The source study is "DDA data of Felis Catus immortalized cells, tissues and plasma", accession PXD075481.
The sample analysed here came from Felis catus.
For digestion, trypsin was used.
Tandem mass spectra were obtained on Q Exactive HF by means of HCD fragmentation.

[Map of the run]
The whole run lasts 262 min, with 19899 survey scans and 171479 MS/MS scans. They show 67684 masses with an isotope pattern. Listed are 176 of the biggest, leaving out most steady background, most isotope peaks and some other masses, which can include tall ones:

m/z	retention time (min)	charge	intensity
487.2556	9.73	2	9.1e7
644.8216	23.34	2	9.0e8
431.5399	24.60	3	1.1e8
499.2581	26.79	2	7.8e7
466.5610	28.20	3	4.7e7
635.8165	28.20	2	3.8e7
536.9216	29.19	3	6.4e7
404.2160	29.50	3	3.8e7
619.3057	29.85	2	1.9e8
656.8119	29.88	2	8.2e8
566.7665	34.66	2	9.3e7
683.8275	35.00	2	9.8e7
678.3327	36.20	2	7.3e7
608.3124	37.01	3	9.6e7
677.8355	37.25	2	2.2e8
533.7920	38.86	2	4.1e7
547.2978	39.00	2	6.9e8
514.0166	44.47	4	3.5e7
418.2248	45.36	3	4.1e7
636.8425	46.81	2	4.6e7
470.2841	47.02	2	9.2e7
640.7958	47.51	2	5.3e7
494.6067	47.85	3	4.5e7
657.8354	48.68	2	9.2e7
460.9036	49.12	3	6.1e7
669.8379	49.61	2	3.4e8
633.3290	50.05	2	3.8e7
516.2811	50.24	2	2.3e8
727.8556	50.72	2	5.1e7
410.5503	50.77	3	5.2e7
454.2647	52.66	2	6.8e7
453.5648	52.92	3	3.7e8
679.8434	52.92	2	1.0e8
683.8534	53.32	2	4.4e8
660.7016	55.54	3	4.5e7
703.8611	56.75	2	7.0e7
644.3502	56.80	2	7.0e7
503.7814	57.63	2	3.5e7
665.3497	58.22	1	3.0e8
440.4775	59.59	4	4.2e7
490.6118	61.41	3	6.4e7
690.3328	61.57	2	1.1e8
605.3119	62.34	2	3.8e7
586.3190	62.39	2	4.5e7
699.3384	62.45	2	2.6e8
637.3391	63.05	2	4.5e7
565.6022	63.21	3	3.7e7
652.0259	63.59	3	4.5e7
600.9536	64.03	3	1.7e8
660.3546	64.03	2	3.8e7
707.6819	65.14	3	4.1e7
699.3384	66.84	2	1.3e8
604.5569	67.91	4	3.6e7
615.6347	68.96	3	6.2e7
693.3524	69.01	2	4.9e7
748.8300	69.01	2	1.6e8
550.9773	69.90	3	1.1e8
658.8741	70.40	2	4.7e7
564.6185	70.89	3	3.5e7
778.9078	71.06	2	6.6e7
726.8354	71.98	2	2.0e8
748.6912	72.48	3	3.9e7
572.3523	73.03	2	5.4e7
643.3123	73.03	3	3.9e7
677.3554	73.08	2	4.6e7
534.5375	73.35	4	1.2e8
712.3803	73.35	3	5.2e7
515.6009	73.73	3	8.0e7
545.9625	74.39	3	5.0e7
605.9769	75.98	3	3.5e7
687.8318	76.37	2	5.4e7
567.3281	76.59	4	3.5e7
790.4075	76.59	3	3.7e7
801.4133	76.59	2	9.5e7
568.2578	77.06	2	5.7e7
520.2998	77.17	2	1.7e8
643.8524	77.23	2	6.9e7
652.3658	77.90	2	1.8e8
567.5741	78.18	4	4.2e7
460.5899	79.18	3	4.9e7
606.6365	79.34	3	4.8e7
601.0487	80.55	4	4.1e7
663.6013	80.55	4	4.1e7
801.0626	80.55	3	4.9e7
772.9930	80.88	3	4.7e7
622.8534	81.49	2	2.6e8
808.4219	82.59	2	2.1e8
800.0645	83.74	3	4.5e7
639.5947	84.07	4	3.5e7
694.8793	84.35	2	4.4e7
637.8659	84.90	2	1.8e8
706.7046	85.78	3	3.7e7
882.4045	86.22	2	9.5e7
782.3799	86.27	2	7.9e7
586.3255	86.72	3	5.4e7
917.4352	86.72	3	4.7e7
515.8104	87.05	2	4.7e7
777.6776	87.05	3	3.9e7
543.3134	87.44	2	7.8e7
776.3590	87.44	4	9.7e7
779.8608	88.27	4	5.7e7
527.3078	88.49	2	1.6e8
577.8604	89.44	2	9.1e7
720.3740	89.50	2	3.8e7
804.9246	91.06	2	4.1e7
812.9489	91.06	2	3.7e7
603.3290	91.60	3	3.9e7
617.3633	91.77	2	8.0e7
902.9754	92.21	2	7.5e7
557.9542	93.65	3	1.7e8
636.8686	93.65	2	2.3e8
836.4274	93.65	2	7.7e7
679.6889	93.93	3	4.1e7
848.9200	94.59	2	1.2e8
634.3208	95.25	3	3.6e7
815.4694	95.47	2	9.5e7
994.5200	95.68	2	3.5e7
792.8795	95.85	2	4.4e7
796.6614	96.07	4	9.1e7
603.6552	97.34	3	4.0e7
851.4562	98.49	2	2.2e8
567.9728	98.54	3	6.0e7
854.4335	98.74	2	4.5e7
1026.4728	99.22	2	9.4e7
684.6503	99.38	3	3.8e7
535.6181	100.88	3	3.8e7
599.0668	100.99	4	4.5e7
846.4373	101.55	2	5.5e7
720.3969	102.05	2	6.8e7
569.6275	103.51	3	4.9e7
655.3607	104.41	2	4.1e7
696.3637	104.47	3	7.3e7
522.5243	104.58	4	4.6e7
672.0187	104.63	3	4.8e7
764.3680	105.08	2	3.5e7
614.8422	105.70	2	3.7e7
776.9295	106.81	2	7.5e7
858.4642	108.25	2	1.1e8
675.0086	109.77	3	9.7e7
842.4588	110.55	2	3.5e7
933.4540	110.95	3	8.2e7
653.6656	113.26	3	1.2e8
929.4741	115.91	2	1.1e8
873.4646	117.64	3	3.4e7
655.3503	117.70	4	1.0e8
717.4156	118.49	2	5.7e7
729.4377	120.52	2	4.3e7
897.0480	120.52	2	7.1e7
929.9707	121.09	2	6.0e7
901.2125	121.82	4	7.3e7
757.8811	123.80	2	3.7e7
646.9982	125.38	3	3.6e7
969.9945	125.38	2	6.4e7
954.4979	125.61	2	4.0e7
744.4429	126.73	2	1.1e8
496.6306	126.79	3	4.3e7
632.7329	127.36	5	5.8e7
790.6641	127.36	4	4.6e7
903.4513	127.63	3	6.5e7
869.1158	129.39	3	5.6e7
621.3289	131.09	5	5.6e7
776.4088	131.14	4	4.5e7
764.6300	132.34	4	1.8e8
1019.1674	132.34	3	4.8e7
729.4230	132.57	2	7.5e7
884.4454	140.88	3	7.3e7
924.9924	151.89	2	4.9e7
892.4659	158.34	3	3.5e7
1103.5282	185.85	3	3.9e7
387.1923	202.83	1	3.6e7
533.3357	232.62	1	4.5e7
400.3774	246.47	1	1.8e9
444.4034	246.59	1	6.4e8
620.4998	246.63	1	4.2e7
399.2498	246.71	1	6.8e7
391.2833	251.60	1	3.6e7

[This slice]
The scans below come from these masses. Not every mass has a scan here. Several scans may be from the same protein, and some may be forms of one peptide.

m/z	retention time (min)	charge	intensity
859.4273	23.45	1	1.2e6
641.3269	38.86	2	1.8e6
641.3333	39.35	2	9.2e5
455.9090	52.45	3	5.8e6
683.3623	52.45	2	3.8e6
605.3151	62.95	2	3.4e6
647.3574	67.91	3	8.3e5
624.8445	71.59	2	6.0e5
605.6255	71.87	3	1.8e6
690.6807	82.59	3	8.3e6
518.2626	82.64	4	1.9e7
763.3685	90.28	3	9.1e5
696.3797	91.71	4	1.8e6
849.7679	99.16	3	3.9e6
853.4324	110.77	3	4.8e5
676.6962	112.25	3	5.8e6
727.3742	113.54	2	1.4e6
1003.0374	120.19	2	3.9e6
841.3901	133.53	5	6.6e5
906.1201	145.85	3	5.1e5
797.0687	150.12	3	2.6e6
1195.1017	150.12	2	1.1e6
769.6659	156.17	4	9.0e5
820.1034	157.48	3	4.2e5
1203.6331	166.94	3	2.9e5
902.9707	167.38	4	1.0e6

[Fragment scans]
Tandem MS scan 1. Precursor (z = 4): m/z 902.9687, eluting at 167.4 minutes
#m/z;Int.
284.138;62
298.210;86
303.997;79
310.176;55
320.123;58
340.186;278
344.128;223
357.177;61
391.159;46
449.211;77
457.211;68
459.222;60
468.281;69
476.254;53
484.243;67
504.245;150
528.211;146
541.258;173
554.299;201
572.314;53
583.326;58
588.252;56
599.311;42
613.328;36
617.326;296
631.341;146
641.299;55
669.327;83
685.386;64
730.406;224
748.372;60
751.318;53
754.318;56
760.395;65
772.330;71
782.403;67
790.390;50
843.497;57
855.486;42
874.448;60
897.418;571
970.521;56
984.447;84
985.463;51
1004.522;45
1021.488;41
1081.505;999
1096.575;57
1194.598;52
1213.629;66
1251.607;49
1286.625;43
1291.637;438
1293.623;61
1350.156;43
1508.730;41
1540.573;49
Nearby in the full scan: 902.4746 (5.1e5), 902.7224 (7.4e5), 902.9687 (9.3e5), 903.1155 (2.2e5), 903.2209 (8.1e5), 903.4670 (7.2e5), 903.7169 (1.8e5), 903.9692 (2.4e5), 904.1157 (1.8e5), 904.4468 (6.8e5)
Rank 1: LIFGDALLMEPLEKYPLESGVPLPSPMDLMYK via the M+2 peak
Chance of being right: 90%
Fragment annotation:
y2	310.18
y4	554.30
y5	669.33
y7	897.42
y7^2	449.21
y8	984.45
y9	1081.51
y9^2	541.26
y10	1194.60
y11	1291.64
b6	617.33
b7	730.41
b8	843.50
b6-H2O	599.31
int(ALL)	298.21
int(FGD)	320.12
int(EPL)	340.19
int(PMD)	344.13
int(GDAL)	357.18
int(FGDA)	391.16
int(PMDL)	457.21
int(PLEK)	468.28
int(PSPMD)	528.21
int(PMDLM)	588.25
int(PLEKY)	631.34
int(PSPMDL)	641.30
int(PMDLMY)	751.32

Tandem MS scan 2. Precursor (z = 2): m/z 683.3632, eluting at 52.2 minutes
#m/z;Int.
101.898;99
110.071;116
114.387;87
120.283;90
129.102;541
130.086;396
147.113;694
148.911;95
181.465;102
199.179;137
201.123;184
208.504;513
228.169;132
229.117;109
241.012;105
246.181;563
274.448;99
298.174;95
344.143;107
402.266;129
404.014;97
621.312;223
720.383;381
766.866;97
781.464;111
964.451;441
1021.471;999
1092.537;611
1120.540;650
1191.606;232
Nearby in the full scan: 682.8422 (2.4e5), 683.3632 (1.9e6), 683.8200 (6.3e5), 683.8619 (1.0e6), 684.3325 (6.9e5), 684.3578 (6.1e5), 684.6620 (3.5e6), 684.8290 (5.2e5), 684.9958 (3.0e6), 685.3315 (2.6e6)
Rank 1: RFSMVVEDGVVK
Chance of being right: 99%
Fragment annotation:
y1	147.11
y2	246.18
y4	402.27
b5	621.31
b6	720.38
b8	964.45
b9	1021.47
b10	1120.54
y1-H2O	129.10
y1-NH3	130.09
y2-H2O	228.17
y11-H2O	1191.61
int(VE-CO)	201.12
int(VE)	229.12
int(VED)	344.14

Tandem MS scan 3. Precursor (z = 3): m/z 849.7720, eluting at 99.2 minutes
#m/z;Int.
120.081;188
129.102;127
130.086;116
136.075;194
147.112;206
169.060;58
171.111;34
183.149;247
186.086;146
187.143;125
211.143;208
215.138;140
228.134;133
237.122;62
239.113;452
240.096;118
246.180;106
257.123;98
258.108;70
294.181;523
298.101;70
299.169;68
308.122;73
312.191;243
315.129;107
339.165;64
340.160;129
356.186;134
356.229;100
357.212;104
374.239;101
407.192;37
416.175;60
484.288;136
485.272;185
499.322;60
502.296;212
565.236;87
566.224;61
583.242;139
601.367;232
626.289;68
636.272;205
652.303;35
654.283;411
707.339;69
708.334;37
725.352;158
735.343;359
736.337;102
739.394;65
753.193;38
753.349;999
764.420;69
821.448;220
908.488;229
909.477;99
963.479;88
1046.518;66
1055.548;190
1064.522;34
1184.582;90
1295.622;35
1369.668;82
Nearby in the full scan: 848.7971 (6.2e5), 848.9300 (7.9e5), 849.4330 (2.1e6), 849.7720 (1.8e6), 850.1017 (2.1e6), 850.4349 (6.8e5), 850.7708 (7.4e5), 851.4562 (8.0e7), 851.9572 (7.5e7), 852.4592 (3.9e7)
Rank 1: THTQDAVPLTLGQEFSGYVQQVK via the M+1 peak
Chance of being right: 90%
Fragment annotation:
y1	147.11
y2	246.18
y3	374.24
y4	502.30
y5	601.37
y6	764.42
y7	821.45
y8	908.49
y9	1055.55
y10	1184.58
y12	1369.67
b2	239.11
b3	340.16
b5	583.24
b6	654.28
b7	753.35
b9	963.48
b10	1064.52
y1-H2O	129.10
y1-NH3	130.09
y3-H2O	356.23
y3-NH3	357.21
y4-H2O	484.29
y4-NH3	485.27
y11-NH3	1295.62
b5-H2O	565.24
b5-NH3	566.22
b6-H2O	636.27
b7-H2O	735.34
b10-H2O	1046.52
a6	626.29
a7	725.35
int(AV)	171.11
int(PL-CO)	183.15
int(GQ)	186.09
int(LT-CO)	187.14
int(PL)	211.14
int(LT)	215.14
int(VQ)	228.13
int(QE-H2O)	240.10
int(QQ)	257.12
int(QE)	258.11
int(PLT-H2O)	294.18
int(LGQ)	299.17
int(SGY)	308.12
int(PLT)	312.19
int(QDA)	315.13
int(SGYV)	407.19
int(TQDA)	416.18
immonium F	120.08
immonium Y	136.08

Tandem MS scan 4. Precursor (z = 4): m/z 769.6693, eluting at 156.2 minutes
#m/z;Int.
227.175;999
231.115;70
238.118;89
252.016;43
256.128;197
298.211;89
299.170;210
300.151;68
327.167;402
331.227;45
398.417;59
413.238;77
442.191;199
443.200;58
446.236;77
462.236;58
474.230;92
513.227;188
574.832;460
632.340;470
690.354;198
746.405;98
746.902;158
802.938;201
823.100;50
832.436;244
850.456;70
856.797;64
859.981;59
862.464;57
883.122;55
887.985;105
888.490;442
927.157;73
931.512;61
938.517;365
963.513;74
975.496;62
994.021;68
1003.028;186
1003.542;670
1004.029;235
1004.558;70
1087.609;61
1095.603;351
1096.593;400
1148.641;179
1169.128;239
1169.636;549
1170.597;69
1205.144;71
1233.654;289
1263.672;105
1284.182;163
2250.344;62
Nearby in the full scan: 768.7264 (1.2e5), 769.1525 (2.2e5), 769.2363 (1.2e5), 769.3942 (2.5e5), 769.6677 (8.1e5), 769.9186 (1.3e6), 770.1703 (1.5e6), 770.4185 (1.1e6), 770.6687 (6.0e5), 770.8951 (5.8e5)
Rank 1: LLADPTGAFGKETGLLLDDSLVSLFGNRR
Chance of being right: 90%
Fragment annotation:
y10	1148.64
y10^2	574.83
y11	1263.67
y11^2	632.34
y13^2	746.41
y14^2	802.94
y16^2	887.99
y17^2	938.52
y18^2	1003.03
y20^2	1095.60
y21^2	1169.13
y25^3	888.49
b2	227.18
b3	298.21
b4	413.24
y7-NH3	832.44
y8-NH3	931.51
y18-H2O^2	994.02
b24-H2O^2	1205.14
int(PTG-H2O)	238.12
int(PTG)	256.13
int(PTGA)	327.17
int(FGKE)	462.24
int(PTGAF)	474.23
y13^2 M+1	746.90
y21^2 M+1	1169.64

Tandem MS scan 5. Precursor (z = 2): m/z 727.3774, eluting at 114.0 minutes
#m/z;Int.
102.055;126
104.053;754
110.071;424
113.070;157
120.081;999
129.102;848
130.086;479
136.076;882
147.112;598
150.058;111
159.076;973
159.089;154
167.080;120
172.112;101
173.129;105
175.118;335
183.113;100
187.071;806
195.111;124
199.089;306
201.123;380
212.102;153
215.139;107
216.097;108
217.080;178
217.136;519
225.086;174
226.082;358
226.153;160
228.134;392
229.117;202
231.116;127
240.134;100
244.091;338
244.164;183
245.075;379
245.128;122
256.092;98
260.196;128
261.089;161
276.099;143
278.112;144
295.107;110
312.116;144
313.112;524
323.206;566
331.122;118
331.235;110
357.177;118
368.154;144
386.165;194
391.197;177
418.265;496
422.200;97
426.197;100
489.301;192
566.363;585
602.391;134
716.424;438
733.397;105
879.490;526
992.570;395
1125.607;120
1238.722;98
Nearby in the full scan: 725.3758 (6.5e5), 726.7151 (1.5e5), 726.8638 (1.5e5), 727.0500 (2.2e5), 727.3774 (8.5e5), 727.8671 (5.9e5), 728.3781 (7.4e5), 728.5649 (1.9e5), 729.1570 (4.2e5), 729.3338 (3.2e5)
Rank 1: DASGMLYNLASAIK
Chance of being right: 99%
Fragment annotation:
y1	147.11
y2	260.20
y3	331.24
y4	418.27
y5	489.30
y6	602.39
y7	716.42
y8	879.49
y9	992.57
b2	187.07
b4	331.12
y1-H2O	129.10
y1-NH3	130.09
b3-H2O	256.09
b4-H2O	313.11
a2	159.08
int(ASG)	216.10
int(NL)	228.13
int(SGM)	276.10
int(YN)	278.11
int(LYN)	391.20
immonium M	104.05
immonium Y	136.08

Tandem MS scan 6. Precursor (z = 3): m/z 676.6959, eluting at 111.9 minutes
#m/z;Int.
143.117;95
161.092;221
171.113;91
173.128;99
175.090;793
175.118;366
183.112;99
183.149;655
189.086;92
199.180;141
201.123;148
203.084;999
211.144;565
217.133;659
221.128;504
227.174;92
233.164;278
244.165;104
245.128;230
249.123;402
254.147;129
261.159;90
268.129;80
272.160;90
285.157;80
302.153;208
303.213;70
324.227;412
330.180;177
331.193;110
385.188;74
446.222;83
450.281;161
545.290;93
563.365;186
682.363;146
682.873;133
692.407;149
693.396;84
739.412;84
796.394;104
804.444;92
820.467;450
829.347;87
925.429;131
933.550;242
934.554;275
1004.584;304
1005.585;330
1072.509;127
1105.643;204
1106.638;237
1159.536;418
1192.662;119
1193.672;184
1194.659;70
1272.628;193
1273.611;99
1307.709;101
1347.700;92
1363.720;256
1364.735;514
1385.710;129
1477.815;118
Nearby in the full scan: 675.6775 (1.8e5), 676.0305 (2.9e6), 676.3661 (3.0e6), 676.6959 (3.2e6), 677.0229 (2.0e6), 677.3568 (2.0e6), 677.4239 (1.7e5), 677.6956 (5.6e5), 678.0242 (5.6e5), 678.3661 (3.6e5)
Rank 1: TSPFPILLSFENHVDSPK
Chance of being right: 90%
Fragment annotation:
y2	244.17
y3	331.19
y4	446.22
y5	545.29
y6	682.36
y7	796.39
y8	925.43
y9	1072.51
y10	1159.54
y11	1272.63
y12	1385.71
b2	189.09
b3-H2O	268.13
a2	161.09
Looks chimeric with: MAVTFIGNSTAIQELFKR/3 at m/z 676.03, with y1 175.12, b2 203.08, b3 302.15, y2 303.21, y3 450.28, y4 563.37, y5 692.41, y6 820.47, y7 933.55, y8 1004.58, y10 1192.66

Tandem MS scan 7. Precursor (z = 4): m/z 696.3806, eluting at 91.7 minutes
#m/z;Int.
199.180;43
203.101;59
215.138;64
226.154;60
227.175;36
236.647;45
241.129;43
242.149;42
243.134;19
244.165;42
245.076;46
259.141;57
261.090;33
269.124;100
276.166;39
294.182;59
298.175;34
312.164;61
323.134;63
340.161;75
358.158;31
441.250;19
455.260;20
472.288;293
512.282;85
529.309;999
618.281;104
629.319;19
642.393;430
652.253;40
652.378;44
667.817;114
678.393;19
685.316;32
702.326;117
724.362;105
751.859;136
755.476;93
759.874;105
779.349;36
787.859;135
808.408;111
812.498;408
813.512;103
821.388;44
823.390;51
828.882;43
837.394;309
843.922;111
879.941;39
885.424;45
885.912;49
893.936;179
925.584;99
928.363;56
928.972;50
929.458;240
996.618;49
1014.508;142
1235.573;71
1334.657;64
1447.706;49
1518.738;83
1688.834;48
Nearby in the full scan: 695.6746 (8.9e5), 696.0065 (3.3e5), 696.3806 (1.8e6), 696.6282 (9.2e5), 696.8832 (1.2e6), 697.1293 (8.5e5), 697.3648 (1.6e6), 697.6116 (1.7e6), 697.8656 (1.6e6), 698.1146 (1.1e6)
Rank 1: GNPAPSVHC(cam)ARPDSGAVLALGLLGPVTR
Chance of being right: 90%
Fragment annotation:
y2	276.17
y4	472.29
y4^2	236.65
y5	529.31
y6	642.39
y7	755.48
y8	812.50
y9	925.58
y10	996.62
b3	269.12
b4	340.16
b16^2	787.86
b17^2	837.39
b18^2	893.94
b19^2	929.46
b21^2	1014.51
y2-NH3	259.14
y4-NH3	455.26
y5-NH3	512.28
b4-NH3	323.13
b16-NH3^2	779.35
b17-NH3^2	828.88
b18-NH3^2	885.42
a3	241.13
a4	312.16
int(LL-CO)	199.18
int(LL)	227.18
int(ALG)	242.15
int(PVT)	298.18

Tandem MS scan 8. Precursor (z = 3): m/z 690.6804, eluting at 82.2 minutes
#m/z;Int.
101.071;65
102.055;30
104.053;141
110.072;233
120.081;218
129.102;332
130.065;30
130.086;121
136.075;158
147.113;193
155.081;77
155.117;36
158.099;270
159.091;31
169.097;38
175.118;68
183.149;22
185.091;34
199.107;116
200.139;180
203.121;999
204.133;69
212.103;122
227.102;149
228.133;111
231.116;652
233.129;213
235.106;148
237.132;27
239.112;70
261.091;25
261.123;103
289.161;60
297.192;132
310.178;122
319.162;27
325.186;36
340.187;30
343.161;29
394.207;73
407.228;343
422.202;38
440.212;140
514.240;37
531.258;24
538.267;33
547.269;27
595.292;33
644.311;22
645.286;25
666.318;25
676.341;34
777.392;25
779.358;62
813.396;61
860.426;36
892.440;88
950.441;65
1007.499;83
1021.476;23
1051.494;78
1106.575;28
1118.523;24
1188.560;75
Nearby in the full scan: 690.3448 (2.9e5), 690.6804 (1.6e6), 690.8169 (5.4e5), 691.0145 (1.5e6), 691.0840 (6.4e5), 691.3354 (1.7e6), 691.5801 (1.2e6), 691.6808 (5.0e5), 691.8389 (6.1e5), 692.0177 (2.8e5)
Rank 1: MVIPGGIDVHTHFQMPYK
Chance of being right: 99%
Fragment annotation:
y1	147.11
y2	310.18
y3	407.23
y4	538.27
y5	666.32
y6	813.40
y7	950.44
y8	1051.49
y9	1188.56
y10^2	644.31
b2	231.12
y1-H2O	129.10
y1-NH3	130.09
y4-NH3^2	261.12
a2	203.12
int(PG)	155.08
int(PGG)	212.10
int(GGI)	228.13
int(VH)	237.13
int(HT)	239.11
int(IPGG)	325.19
int(GGID)	343.16
int(PGGID)	440.21
int(THFQ)	514.24
immonium Q	101.07
immonium M	104.05
immonium H	110.07
immonium F	120.08
immonium Y	136.08

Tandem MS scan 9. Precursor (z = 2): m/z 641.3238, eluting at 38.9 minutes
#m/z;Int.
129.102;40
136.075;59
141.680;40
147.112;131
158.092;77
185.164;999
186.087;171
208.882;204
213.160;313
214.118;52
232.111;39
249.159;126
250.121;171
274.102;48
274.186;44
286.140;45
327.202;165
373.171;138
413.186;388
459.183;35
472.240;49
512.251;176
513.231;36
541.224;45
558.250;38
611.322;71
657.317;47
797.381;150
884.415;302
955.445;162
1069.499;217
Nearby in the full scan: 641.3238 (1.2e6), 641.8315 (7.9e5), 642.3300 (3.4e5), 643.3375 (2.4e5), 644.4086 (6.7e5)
Rank 1: LVNASGEVVYCK
Chance of being right: 99%
Fragment annotation:
y1	147.11
y2	250.12
y3	413.19
y4	512.25
y5	611.32
y7	797.38
y8	884.42
y9	955.45
y10	1069.50
b2	213.16
b3	327.20
y1-H2O	129.10
y2-H2O	232.11
a2	185.16
int(NA-CO)	158.09
int(NA)	186.09
int(VN)	214.12
int(SGE)	274.10
int(GEV)	286.14
int(SGEV)	373.17
immonium Y	136.08

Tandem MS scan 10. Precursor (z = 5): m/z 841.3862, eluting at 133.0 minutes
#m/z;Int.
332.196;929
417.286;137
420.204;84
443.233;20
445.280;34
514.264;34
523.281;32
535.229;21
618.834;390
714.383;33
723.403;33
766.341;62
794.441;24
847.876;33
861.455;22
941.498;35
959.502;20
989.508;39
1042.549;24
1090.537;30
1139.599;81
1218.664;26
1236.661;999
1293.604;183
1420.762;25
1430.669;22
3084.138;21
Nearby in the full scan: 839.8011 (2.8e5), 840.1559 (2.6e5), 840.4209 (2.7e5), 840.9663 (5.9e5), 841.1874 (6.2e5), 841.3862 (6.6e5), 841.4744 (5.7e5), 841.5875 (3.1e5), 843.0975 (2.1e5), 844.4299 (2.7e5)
Rank 1: HNKPLYSFEDNADYVYDVMWSPVHPALFAC(cam)VDGMGR via the M+2 peak
Chance of being right: 60%
Could also be: something unlisted (confidence 40%)
Fragment annotation:
y4	420.20
y5	535.23
y12	1293.60
y13	1430.67
b13^2	766.34
b14^2	847.88

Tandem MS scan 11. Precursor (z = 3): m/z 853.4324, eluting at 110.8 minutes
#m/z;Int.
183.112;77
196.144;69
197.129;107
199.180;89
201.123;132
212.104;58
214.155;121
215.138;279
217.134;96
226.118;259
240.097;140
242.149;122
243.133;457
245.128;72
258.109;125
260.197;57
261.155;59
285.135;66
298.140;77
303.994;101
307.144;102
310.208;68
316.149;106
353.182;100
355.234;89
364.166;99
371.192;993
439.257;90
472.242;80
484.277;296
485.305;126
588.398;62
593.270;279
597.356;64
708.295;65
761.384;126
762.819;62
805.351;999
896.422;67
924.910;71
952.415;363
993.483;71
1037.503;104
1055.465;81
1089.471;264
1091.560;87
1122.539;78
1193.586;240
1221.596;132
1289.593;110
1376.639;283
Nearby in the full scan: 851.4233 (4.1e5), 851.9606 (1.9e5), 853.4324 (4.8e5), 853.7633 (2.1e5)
Rank 1: LEQLILSDVGISSLHFPDAGTGC(cam)K via the M+1 peak
Chance of being right: 99%
Fragment annotation:
y2	307.14
y3	364.17
y6	593.27
y7	708.30
y8	805.35
y9	952.42
y10	1089.47
y12	1289.59
y13	1376.64
y20^2	1037.50
b2	243.13
b3	371.19
b4	484.28
b5	597.36
b3-H2O	353.18
a2	215.14
int(LS-H2O)	183.11
int(LS)	201.12
int(QL-CO)	214.16
int(FP-CO)	217.13
int(EQ-H2O)	240.10
int(QL)	242.15
int(FP)	245.13
int(EQ)	258.11
int(HF)	285.14
int(LSD-H2O)	298.14
int(LSD)	316.15
int(QLI)	355.23

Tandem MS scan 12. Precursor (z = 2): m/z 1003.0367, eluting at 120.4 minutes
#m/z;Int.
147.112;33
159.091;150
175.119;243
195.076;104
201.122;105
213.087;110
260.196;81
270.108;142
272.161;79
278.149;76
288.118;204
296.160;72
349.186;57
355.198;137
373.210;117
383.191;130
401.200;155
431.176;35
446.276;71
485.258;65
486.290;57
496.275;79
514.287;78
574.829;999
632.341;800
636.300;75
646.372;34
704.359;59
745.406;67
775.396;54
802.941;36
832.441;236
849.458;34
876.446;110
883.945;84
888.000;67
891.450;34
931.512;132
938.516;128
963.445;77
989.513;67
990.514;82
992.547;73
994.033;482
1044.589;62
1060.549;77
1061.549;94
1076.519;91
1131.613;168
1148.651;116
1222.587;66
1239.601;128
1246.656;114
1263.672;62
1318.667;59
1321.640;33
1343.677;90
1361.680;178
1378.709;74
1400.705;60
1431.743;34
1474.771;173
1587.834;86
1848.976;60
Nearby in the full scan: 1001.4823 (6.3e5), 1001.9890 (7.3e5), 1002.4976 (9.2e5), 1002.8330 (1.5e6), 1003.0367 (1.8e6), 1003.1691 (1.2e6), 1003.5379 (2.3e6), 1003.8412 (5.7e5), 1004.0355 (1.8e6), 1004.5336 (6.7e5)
Relative to scan 4, this peptide measures about 1070.59 Da lighter. The peaks in common include that scan's y10, y10^2, y11, y11^2, y14^2, y16^2 and y17^2.
Rank 1: ETGLLLDDSLVSLFGNRR
Chance of being right: 99%
Fragment annotation:
y1	175.12
y7	849.46
y10	1148.65
y10^2	574.83
y11	1263.67
y11^2	632.34
y12	1378.71
y14^2	802.94
y16^2	888.00
y17^2	938.52
b3	288.12
b4	401.20
b5	514.29
y4-NH3	485.26
y6-NH3	745.41
y7-NH3	832.44
y8-NH3	931.51
y9-NH3	1044.59
y10-NH3	1131.61
y11-NH3	1246.66
y12-NH3	1361.68
y13-NH3	1474.77
y14-NH3	1587.83
b2-H2O	213.09
b3-H2O	270.11
b4-H2O	383.19
b5-H2O	496.28
a4	373.21
a5	486.29
prec-H2O^2	994.03
int(SL)	201.12
int(TGL)	272.16
int(LDDS)	431.18
Looks chimeric with: KSDLFQEDLYPPTAGPDAALTAEEWLK/3 at m/z 1002.50, with y1 147.11, y2 260.20, y3 446.28, y5 704.36, y6 775.40, y7 876.45, b8 963.45, b9 1076.52, y12 1343.68, y13 1400.71

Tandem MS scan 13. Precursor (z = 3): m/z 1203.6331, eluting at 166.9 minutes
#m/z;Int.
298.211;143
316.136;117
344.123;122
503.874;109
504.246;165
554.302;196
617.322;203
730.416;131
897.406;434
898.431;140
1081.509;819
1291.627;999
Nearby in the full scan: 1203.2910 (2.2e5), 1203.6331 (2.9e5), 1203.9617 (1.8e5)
Rank 1: LIFGDALLMEPLEKYPLESGVPLPSPMDLMYK via the M+2 peak
Chance of being right: 60%
Could also be: something unlisted (confidence 40%)
Fragment annotation:
y4	554.30
y7	897.41
y9	1081.51
y11	1291.63
b6	617.32
b7	730.42
int(ALL)	298.21
int(PMD)	344.12

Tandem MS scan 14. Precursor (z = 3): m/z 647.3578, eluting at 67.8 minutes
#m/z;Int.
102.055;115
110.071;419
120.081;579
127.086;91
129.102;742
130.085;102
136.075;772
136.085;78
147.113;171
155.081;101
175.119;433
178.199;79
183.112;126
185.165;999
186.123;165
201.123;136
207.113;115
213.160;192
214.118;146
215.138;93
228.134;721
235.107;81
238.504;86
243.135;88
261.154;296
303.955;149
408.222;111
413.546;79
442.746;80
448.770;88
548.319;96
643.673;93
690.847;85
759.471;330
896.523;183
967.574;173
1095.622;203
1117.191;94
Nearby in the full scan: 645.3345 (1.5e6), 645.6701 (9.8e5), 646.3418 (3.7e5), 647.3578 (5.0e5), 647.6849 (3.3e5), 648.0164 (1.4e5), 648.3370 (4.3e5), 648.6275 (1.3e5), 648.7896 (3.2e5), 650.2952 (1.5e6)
Rank 1: INVASC(cam)SLGAAHASVILTR
Chance of being right: 90%
Fragment annotation:
y1	175.12
y7	759.47
y8	896.52
y8^2	448.77
y9	967.57
y11	1095.62
y11^2	548.32
b2	228.13
y3-H2O^2	186.12
immonium H	110.07

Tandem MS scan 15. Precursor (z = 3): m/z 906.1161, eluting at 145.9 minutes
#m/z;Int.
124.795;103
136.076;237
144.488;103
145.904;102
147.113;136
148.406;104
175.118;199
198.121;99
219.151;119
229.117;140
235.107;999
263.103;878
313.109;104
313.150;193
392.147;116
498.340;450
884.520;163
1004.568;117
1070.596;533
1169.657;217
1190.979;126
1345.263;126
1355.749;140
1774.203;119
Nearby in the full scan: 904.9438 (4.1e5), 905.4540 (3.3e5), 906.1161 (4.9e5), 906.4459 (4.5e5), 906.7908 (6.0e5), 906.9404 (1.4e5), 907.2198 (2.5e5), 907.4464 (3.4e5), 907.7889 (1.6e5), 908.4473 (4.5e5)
Rank 1: DFVEAPSQMLENWVWEKEPLLR
Chance of being right: 90%
Fragment annotation:
y1	175.12
y4	498.34
y7	884.52
y8	1070.60
y9	1169.66
y10	1355.75
b2	263.10
a2	235.11
int(VE)	229.12
int(PSQ)	313.15

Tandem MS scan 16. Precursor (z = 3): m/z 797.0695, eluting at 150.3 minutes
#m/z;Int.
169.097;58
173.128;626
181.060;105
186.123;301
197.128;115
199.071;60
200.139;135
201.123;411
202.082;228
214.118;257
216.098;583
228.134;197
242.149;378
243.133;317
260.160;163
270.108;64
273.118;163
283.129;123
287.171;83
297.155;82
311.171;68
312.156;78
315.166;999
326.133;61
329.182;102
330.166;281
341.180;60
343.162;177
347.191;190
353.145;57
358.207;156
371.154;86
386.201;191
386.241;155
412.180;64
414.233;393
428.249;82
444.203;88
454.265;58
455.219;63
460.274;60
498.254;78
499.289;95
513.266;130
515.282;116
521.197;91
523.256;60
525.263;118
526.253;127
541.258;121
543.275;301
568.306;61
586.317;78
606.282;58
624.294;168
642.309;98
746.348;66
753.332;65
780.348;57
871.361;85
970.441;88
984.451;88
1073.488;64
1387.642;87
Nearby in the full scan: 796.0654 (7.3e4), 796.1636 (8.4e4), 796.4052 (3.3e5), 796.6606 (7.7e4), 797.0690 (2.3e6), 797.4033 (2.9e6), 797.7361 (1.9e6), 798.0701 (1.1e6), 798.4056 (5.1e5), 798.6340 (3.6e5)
Rank 1: SLNVEPDGTGLTC(cam)SLASNIISQL
Chance of being right: 90%
Fragment annotation:
y2	260.16
y3	347.19
y4	460.27
b2	201.12
b3	315.17
b4	414.23
b5	543.28
b10	970.44
y2-H2O	242.15
y2-NH3	243.13
y3-H2O	329.18
y3-NH3	330.17
b3-H2O	297.16
b5-H2O	525.26
b5-NH3	526.25
a2	173.13
a3	287.17
a4	386.24
a5	515.28
int(NV-CO)	186.12
int(LN-CO)	200.14
int(SN)	202.08
int(NV)	214.12
int(SQ)	216.10
int(LN)	228.13
int(PDG)	270.11
int(ASN)	273.12
int(NVE)	343.16
int(PDGT)	371.15
int(LASN)	386.20
int(SNII)	428.25
int(PDGTGL)	541.26

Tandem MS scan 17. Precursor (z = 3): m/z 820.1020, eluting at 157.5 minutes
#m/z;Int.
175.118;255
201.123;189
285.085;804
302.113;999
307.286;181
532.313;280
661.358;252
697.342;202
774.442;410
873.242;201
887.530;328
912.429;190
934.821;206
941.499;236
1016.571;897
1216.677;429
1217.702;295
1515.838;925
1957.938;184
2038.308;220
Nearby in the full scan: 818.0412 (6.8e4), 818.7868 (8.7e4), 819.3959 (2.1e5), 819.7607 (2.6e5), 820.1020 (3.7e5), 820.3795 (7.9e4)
Rank 1: WDLSAQQIGELTVELIEQTKR via the M+1 peak
Chance of being right: 80%
Could also be: WDLSAQ(deam)QIGELTVELIEQTKR (confidence 5%); something unlisted (confidence 15%)
Fragment annotation for the first candidate:
y1	175.12
y4	532.31
y5	661.36
y6	774.44
y7	887.53
y8	1016.57
y10	1216.68
y13	1515.84
b2	302.11
int(LS)	201.12

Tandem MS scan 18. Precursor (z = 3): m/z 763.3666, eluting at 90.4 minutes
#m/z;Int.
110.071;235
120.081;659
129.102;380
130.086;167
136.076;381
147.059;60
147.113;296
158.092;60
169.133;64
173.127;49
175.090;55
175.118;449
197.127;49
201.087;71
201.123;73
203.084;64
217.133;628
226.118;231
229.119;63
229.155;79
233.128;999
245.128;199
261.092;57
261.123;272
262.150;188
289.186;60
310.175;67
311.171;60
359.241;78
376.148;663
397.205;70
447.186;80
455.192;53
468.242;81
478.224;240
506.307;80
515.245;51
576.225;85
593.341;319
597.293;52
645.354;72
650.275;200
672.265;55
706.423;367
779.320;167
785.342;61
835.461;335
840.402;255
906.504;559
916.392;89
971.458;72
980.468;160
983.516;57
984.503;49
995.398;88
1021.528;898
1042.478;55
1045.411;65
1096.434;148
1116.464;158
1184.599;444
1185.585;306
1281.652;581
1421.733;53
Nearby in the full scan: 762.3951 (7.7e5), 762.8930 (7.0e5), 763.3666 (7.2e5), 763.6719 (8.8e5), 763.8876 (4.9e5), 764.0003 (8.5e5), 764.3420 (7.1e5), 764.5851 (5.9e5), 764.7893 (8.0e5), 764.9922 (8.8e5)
Rank 1: EALKEFDFLVTSEEGDSESR
Chance of being right: 90%
Fragment annotation:
y1	175.12
y2	262.15
y4	478.22
y6	650.28
y7	779.32
y9	995.40
y10	1096.43
b2	201.09
b8	980.47
y1-NH3	158.09
y5-NH3	576.23
immonium F	120.08
Looks chimeric with: GSSHSTDLMEAMAMGSVEASYK/3 at m/z 763.67, with y1 147.11, y2 310.18, y3 397.21, y4 468.24, b8 785.34, y8 840.40, y10 1042.48, b11 1116.46

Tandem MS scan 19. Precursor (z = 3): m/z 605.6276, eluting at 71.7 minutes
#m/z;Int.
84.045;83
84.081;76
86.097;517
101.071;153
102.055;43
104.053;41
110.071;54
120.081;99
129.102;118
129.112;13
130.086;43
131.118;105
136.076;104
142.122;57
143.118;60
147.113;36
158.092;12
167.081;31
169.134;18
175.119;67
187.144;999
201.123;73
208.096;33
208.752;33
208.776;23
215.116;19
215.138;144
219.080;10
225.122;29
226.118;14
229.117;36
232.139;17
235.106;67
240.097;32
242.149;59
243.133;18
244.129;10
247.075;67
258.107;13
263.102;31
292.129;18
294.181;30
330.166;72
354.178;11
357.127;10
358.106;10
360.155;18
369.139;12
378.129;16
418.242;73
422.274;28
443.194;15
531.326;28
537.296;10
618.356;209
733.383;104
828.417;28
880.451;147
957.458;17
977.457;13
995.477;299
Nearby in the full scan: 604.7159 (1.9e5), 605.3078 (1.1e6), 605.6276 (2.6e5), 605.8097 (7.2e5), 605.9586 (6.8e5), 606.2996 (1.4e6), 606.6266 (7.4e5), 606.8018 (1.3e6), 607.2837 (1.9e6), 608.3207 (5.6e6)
Rank 1: LQMDLEQEYQDKFK
Chance of being right: 99%
Fragment annotation:
y1	147.11
y2	294.18
y3	422.27
y4	537.30
y6	828.42
y7	957.46
b2	242.15
y1-H2O	129.10
y1-NH3	130.09
b2-NH3	225.12
int(MDL)	360.16
immonium E-H2O	84.05
immonium K-NH3	84.08
immonium L/I	86.10
immonium Q	101.07
immonium E	102.06
immonium M	104.05
immonium F	120.08
immonium Y	136.08

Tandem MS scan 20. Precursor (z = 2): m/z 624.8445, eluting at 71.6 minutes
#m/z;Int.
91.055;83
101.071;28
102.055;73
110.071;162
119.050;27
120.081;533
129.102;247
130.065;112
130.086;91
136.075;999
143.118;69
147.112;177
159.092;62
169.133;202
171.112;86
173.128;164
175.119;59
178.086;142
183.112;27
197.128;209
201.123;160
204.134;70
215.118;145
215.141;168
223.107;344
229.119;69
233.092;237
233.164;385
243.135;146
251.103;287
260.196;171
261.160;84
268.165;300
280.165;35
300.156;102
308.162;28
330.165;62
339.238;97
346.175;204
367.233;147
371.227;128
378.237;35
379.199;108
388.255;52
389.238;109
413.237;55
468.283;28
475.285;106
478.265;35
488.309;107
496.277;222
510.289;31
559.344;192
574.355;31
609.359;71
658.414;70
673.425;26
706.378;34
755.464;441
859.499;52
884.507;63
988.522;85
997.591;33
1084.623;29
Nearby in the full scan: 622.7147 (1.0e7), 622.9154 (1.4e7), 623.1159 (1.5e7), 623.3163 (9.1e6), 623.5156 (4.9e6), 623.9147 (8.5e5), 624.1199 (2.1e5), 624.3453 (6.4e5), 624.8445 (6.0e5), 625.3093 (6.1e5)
Rank 1: FIEGEVVSALGK
Chance of being right: 99%
Fragment annotation:
y1	147.11
y2	204.13
y4	388.26
y5	475.29
y6	574.36
y7	673.43
y10	988.52
b2	261.16
y1-H2O	129.10
y1-NH3	130.09
y4-NH3	371.23
a2	233.16
int(IEG)	300.16
immonium E	102.06
immonium F	120.08
Looks chimeric with: YSLEPVAVELK/2 at m/z 624.34, with b2 251.10, y2 260.20, y3 389.24, y4 488.31, y5 559.34, y6 658.41, y7 755.46, y8 884.51, y9 997.59, y10 1084.62

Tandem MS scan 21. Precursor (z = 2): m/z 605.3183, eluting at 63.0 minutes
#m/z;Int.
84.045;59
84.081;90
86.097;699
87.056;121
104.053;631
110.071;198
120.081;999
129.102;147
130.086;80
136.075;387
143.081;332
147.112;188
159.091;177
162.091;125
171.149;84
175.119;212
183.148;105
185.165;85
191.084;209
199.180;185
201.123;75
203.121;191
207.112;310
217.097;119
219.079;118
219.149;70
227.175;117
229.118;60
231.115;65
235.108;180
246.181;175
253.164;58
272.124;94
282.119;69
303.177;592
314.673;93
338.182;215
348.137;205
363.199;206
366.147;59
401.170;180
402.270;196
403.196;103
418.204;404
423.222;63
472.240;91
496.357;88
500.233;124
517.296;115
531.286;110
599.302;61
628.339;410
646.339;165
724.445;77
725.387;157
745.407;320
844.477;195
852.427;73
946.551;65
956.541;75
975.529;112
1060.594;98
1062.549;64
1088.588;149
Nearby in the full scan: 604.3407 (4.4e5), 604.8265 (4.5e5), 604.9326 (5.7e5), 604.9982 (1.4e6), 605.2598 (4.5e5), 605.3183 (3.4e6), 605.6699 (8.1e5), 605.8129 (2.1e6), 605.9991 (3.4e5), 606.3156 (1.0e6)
Compared with scan 2, the neutral mass is about 156.09 Da lighter. Shared peaks include that scan's y1, y2 and y4.
Rank 1: FSMVVEDGVVK
Chance of being right: 99%
Fragment annotation:
y1	147.11
y2	246.18
y4	402.27
y5	517.30
y6	646.34
y7	745.41
y8	844.48
y10	1062.55
b2	235.11
b3	366.15
y1-H2O	129.10
y1-NH3	130.09
b2-H2O	217.10
b3-H2O	348.14
a2	207.11
int(DGV)	272.12
immonium E-H2O	84.05
immonium K-NH3	84.08
immonium M	104.05
immonium F	120.08

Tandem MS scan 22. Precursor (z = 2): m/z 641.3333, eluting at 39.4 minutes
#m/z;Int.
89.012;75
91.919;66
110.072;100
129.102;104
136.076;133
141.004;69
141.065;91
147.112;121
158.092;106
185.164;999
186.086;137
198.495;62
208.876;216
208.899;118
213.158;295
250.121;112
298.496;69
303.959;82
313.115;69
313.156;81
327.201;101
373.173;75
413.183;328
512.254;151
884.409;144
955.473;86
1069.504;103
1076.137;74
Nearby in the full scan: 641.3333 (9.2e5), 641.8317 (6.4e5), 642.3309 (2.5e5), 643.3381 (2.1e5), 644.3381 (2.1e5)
Same precursor as scan 9 and at about the same time. The peaks in common include scan 9's b2, b3, y1, y2, y3, y4, y8 and y10.
Rank 1: LVNASGEVVYCK
Chance of being right: 99%
Fragment annotation:
y1	147.11
y2	250.12
y3	413.18
y4	512.25
y8	884.41
y10	1069.50
b2	213.16
b3	327.20
y1-H2O	129.10
a2	185.16
int(NA-CO)	158.09
int(NA)	186.09
immonium Y	136.08

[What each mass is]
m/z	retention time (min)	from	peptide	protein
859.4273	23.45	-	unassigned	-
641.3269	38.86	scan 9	LVNASGEVVYCK	CAT
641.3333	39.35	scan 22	LVNASGEVVYCK	CAT
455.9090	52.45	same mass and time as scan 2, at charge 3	RFSMVVEDGVVK	Peroxiredoxin-5 (A0ABI7YRC6)
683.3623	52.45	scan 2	RFSMVVEDGVVK	Peroxiredoxin-5 (A0ABI7YRC6)
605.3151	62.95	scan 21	FSMVVEDGVVK	Peroxiredoxin-5 (A0ABI7YRC6)
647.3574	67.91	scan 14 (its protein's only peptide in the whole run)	INVASC(cam)SLGAAHASVILTR	ACAD8 (rests on one peptide)
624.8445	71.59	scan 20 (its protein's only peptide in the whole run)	FIEGEVVSALGK	ELAPOR2 (rests on one peptide)
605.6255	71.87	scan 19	LQMDLEQEYQDKFK	PLCB1
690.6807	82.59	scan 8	MVIPGGIDVHTHFQMPYK	DPYSL3
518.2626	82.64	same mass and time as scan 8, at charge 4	MVIPGGIDVHTHFQMPYK	DPYSL3
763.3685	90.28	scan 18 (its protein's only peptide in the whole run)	EALKEFDFLVTSEEGDSESR	STRN (rests on one peptide)
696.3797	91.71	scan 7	GNPAPSVHC(cam)ARPDSGAVLALGLLGPVTR	ICAM5
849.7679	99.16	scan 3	THTQDAVPLTLGQEFSGYVQQVK via the M+1 peak	Fumarate hydratase, mitochondrial (A0ABI7WHS5)
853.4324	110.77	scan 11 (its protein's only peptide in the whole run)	LEQLILSDVGISSLHFPDAGTGC(cam)K via the M+1 peak	TBCE (rests on one peptide)
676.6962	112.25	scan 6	TSPFPILLSFENHVDSPK	PLCB1
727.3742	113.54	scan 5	DASGMLYNLASAIK	DCLK1
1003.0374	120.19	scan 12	ETGLLLDDSLVSLFGNRR	Peroxiredoxin-5 (A0ABI7YRC6)
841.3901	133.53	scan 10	HNKPLYSFEDNADYVYDVMWSPVHPALFAC(cam)VDGMGR via the M+2 peak (uncertain)	DYNC1I1, if the peptide is right
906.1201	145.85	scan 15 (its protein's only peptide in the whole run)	DFVEAPSQMLENWVWEKEPLLR	THOP1 (rests on one peptide)
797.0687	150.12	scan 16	SLNVEPDGTGLTC(cam)SLASNIISQL	Peroxiredoxin-5 (A0ABI7YRC6)
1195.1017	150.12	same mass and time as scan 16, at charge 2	SLNVEPDGTGLTC(cam)SLASNIISQL	Peroxiredoxin-5 (A0ABI7YRC6)
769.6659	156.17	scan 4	LLADPTGAFGKETGLLLDDSLVSLFGNRR	Peroxiredoxin-5 (A0ABI7YRC6)
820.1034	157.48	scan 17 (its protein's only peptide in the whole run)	WDLSAQQIGELTVELIEQTKR via the M+1 peak (uncertain)	THOP1 (rests on one peptide)
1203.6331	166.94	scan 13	LIFGDALLMEPLEKYPLESGVPLPSPMDLMYK via the M+2 peak (uncertain)	PLCB1, if the peptide is right
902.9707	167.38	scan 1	LIFGDALLMEPLEKYPLESGVPLPSPMDLMYK via the M+2 peak	PLCB1

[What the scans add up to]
- Scans 1, 6 and 19: 3 peptides of 1-phosphatidylinositol 4,5-bisphosphate phosphodiesterase (PLCB1, A0ABI7X739). These scans cover residues 402-419, 430-461 and 1142-1155 of its 1216 residues. Scan 13 may belong here too.
- Scans 2, 4, 12, 16 and 21: 5 peptides of Peroxiredoxin-5 (A0ABI7YRC6). These scans cover residues 95-123 and 126-160 of its 160 residues.
- Scans 15 and 17: 2 peptides of Thimet oligopeptidase (THOP1, A0ABI7YAK7). These scans cover residues 26-46 and 498-519 of its 686 residues.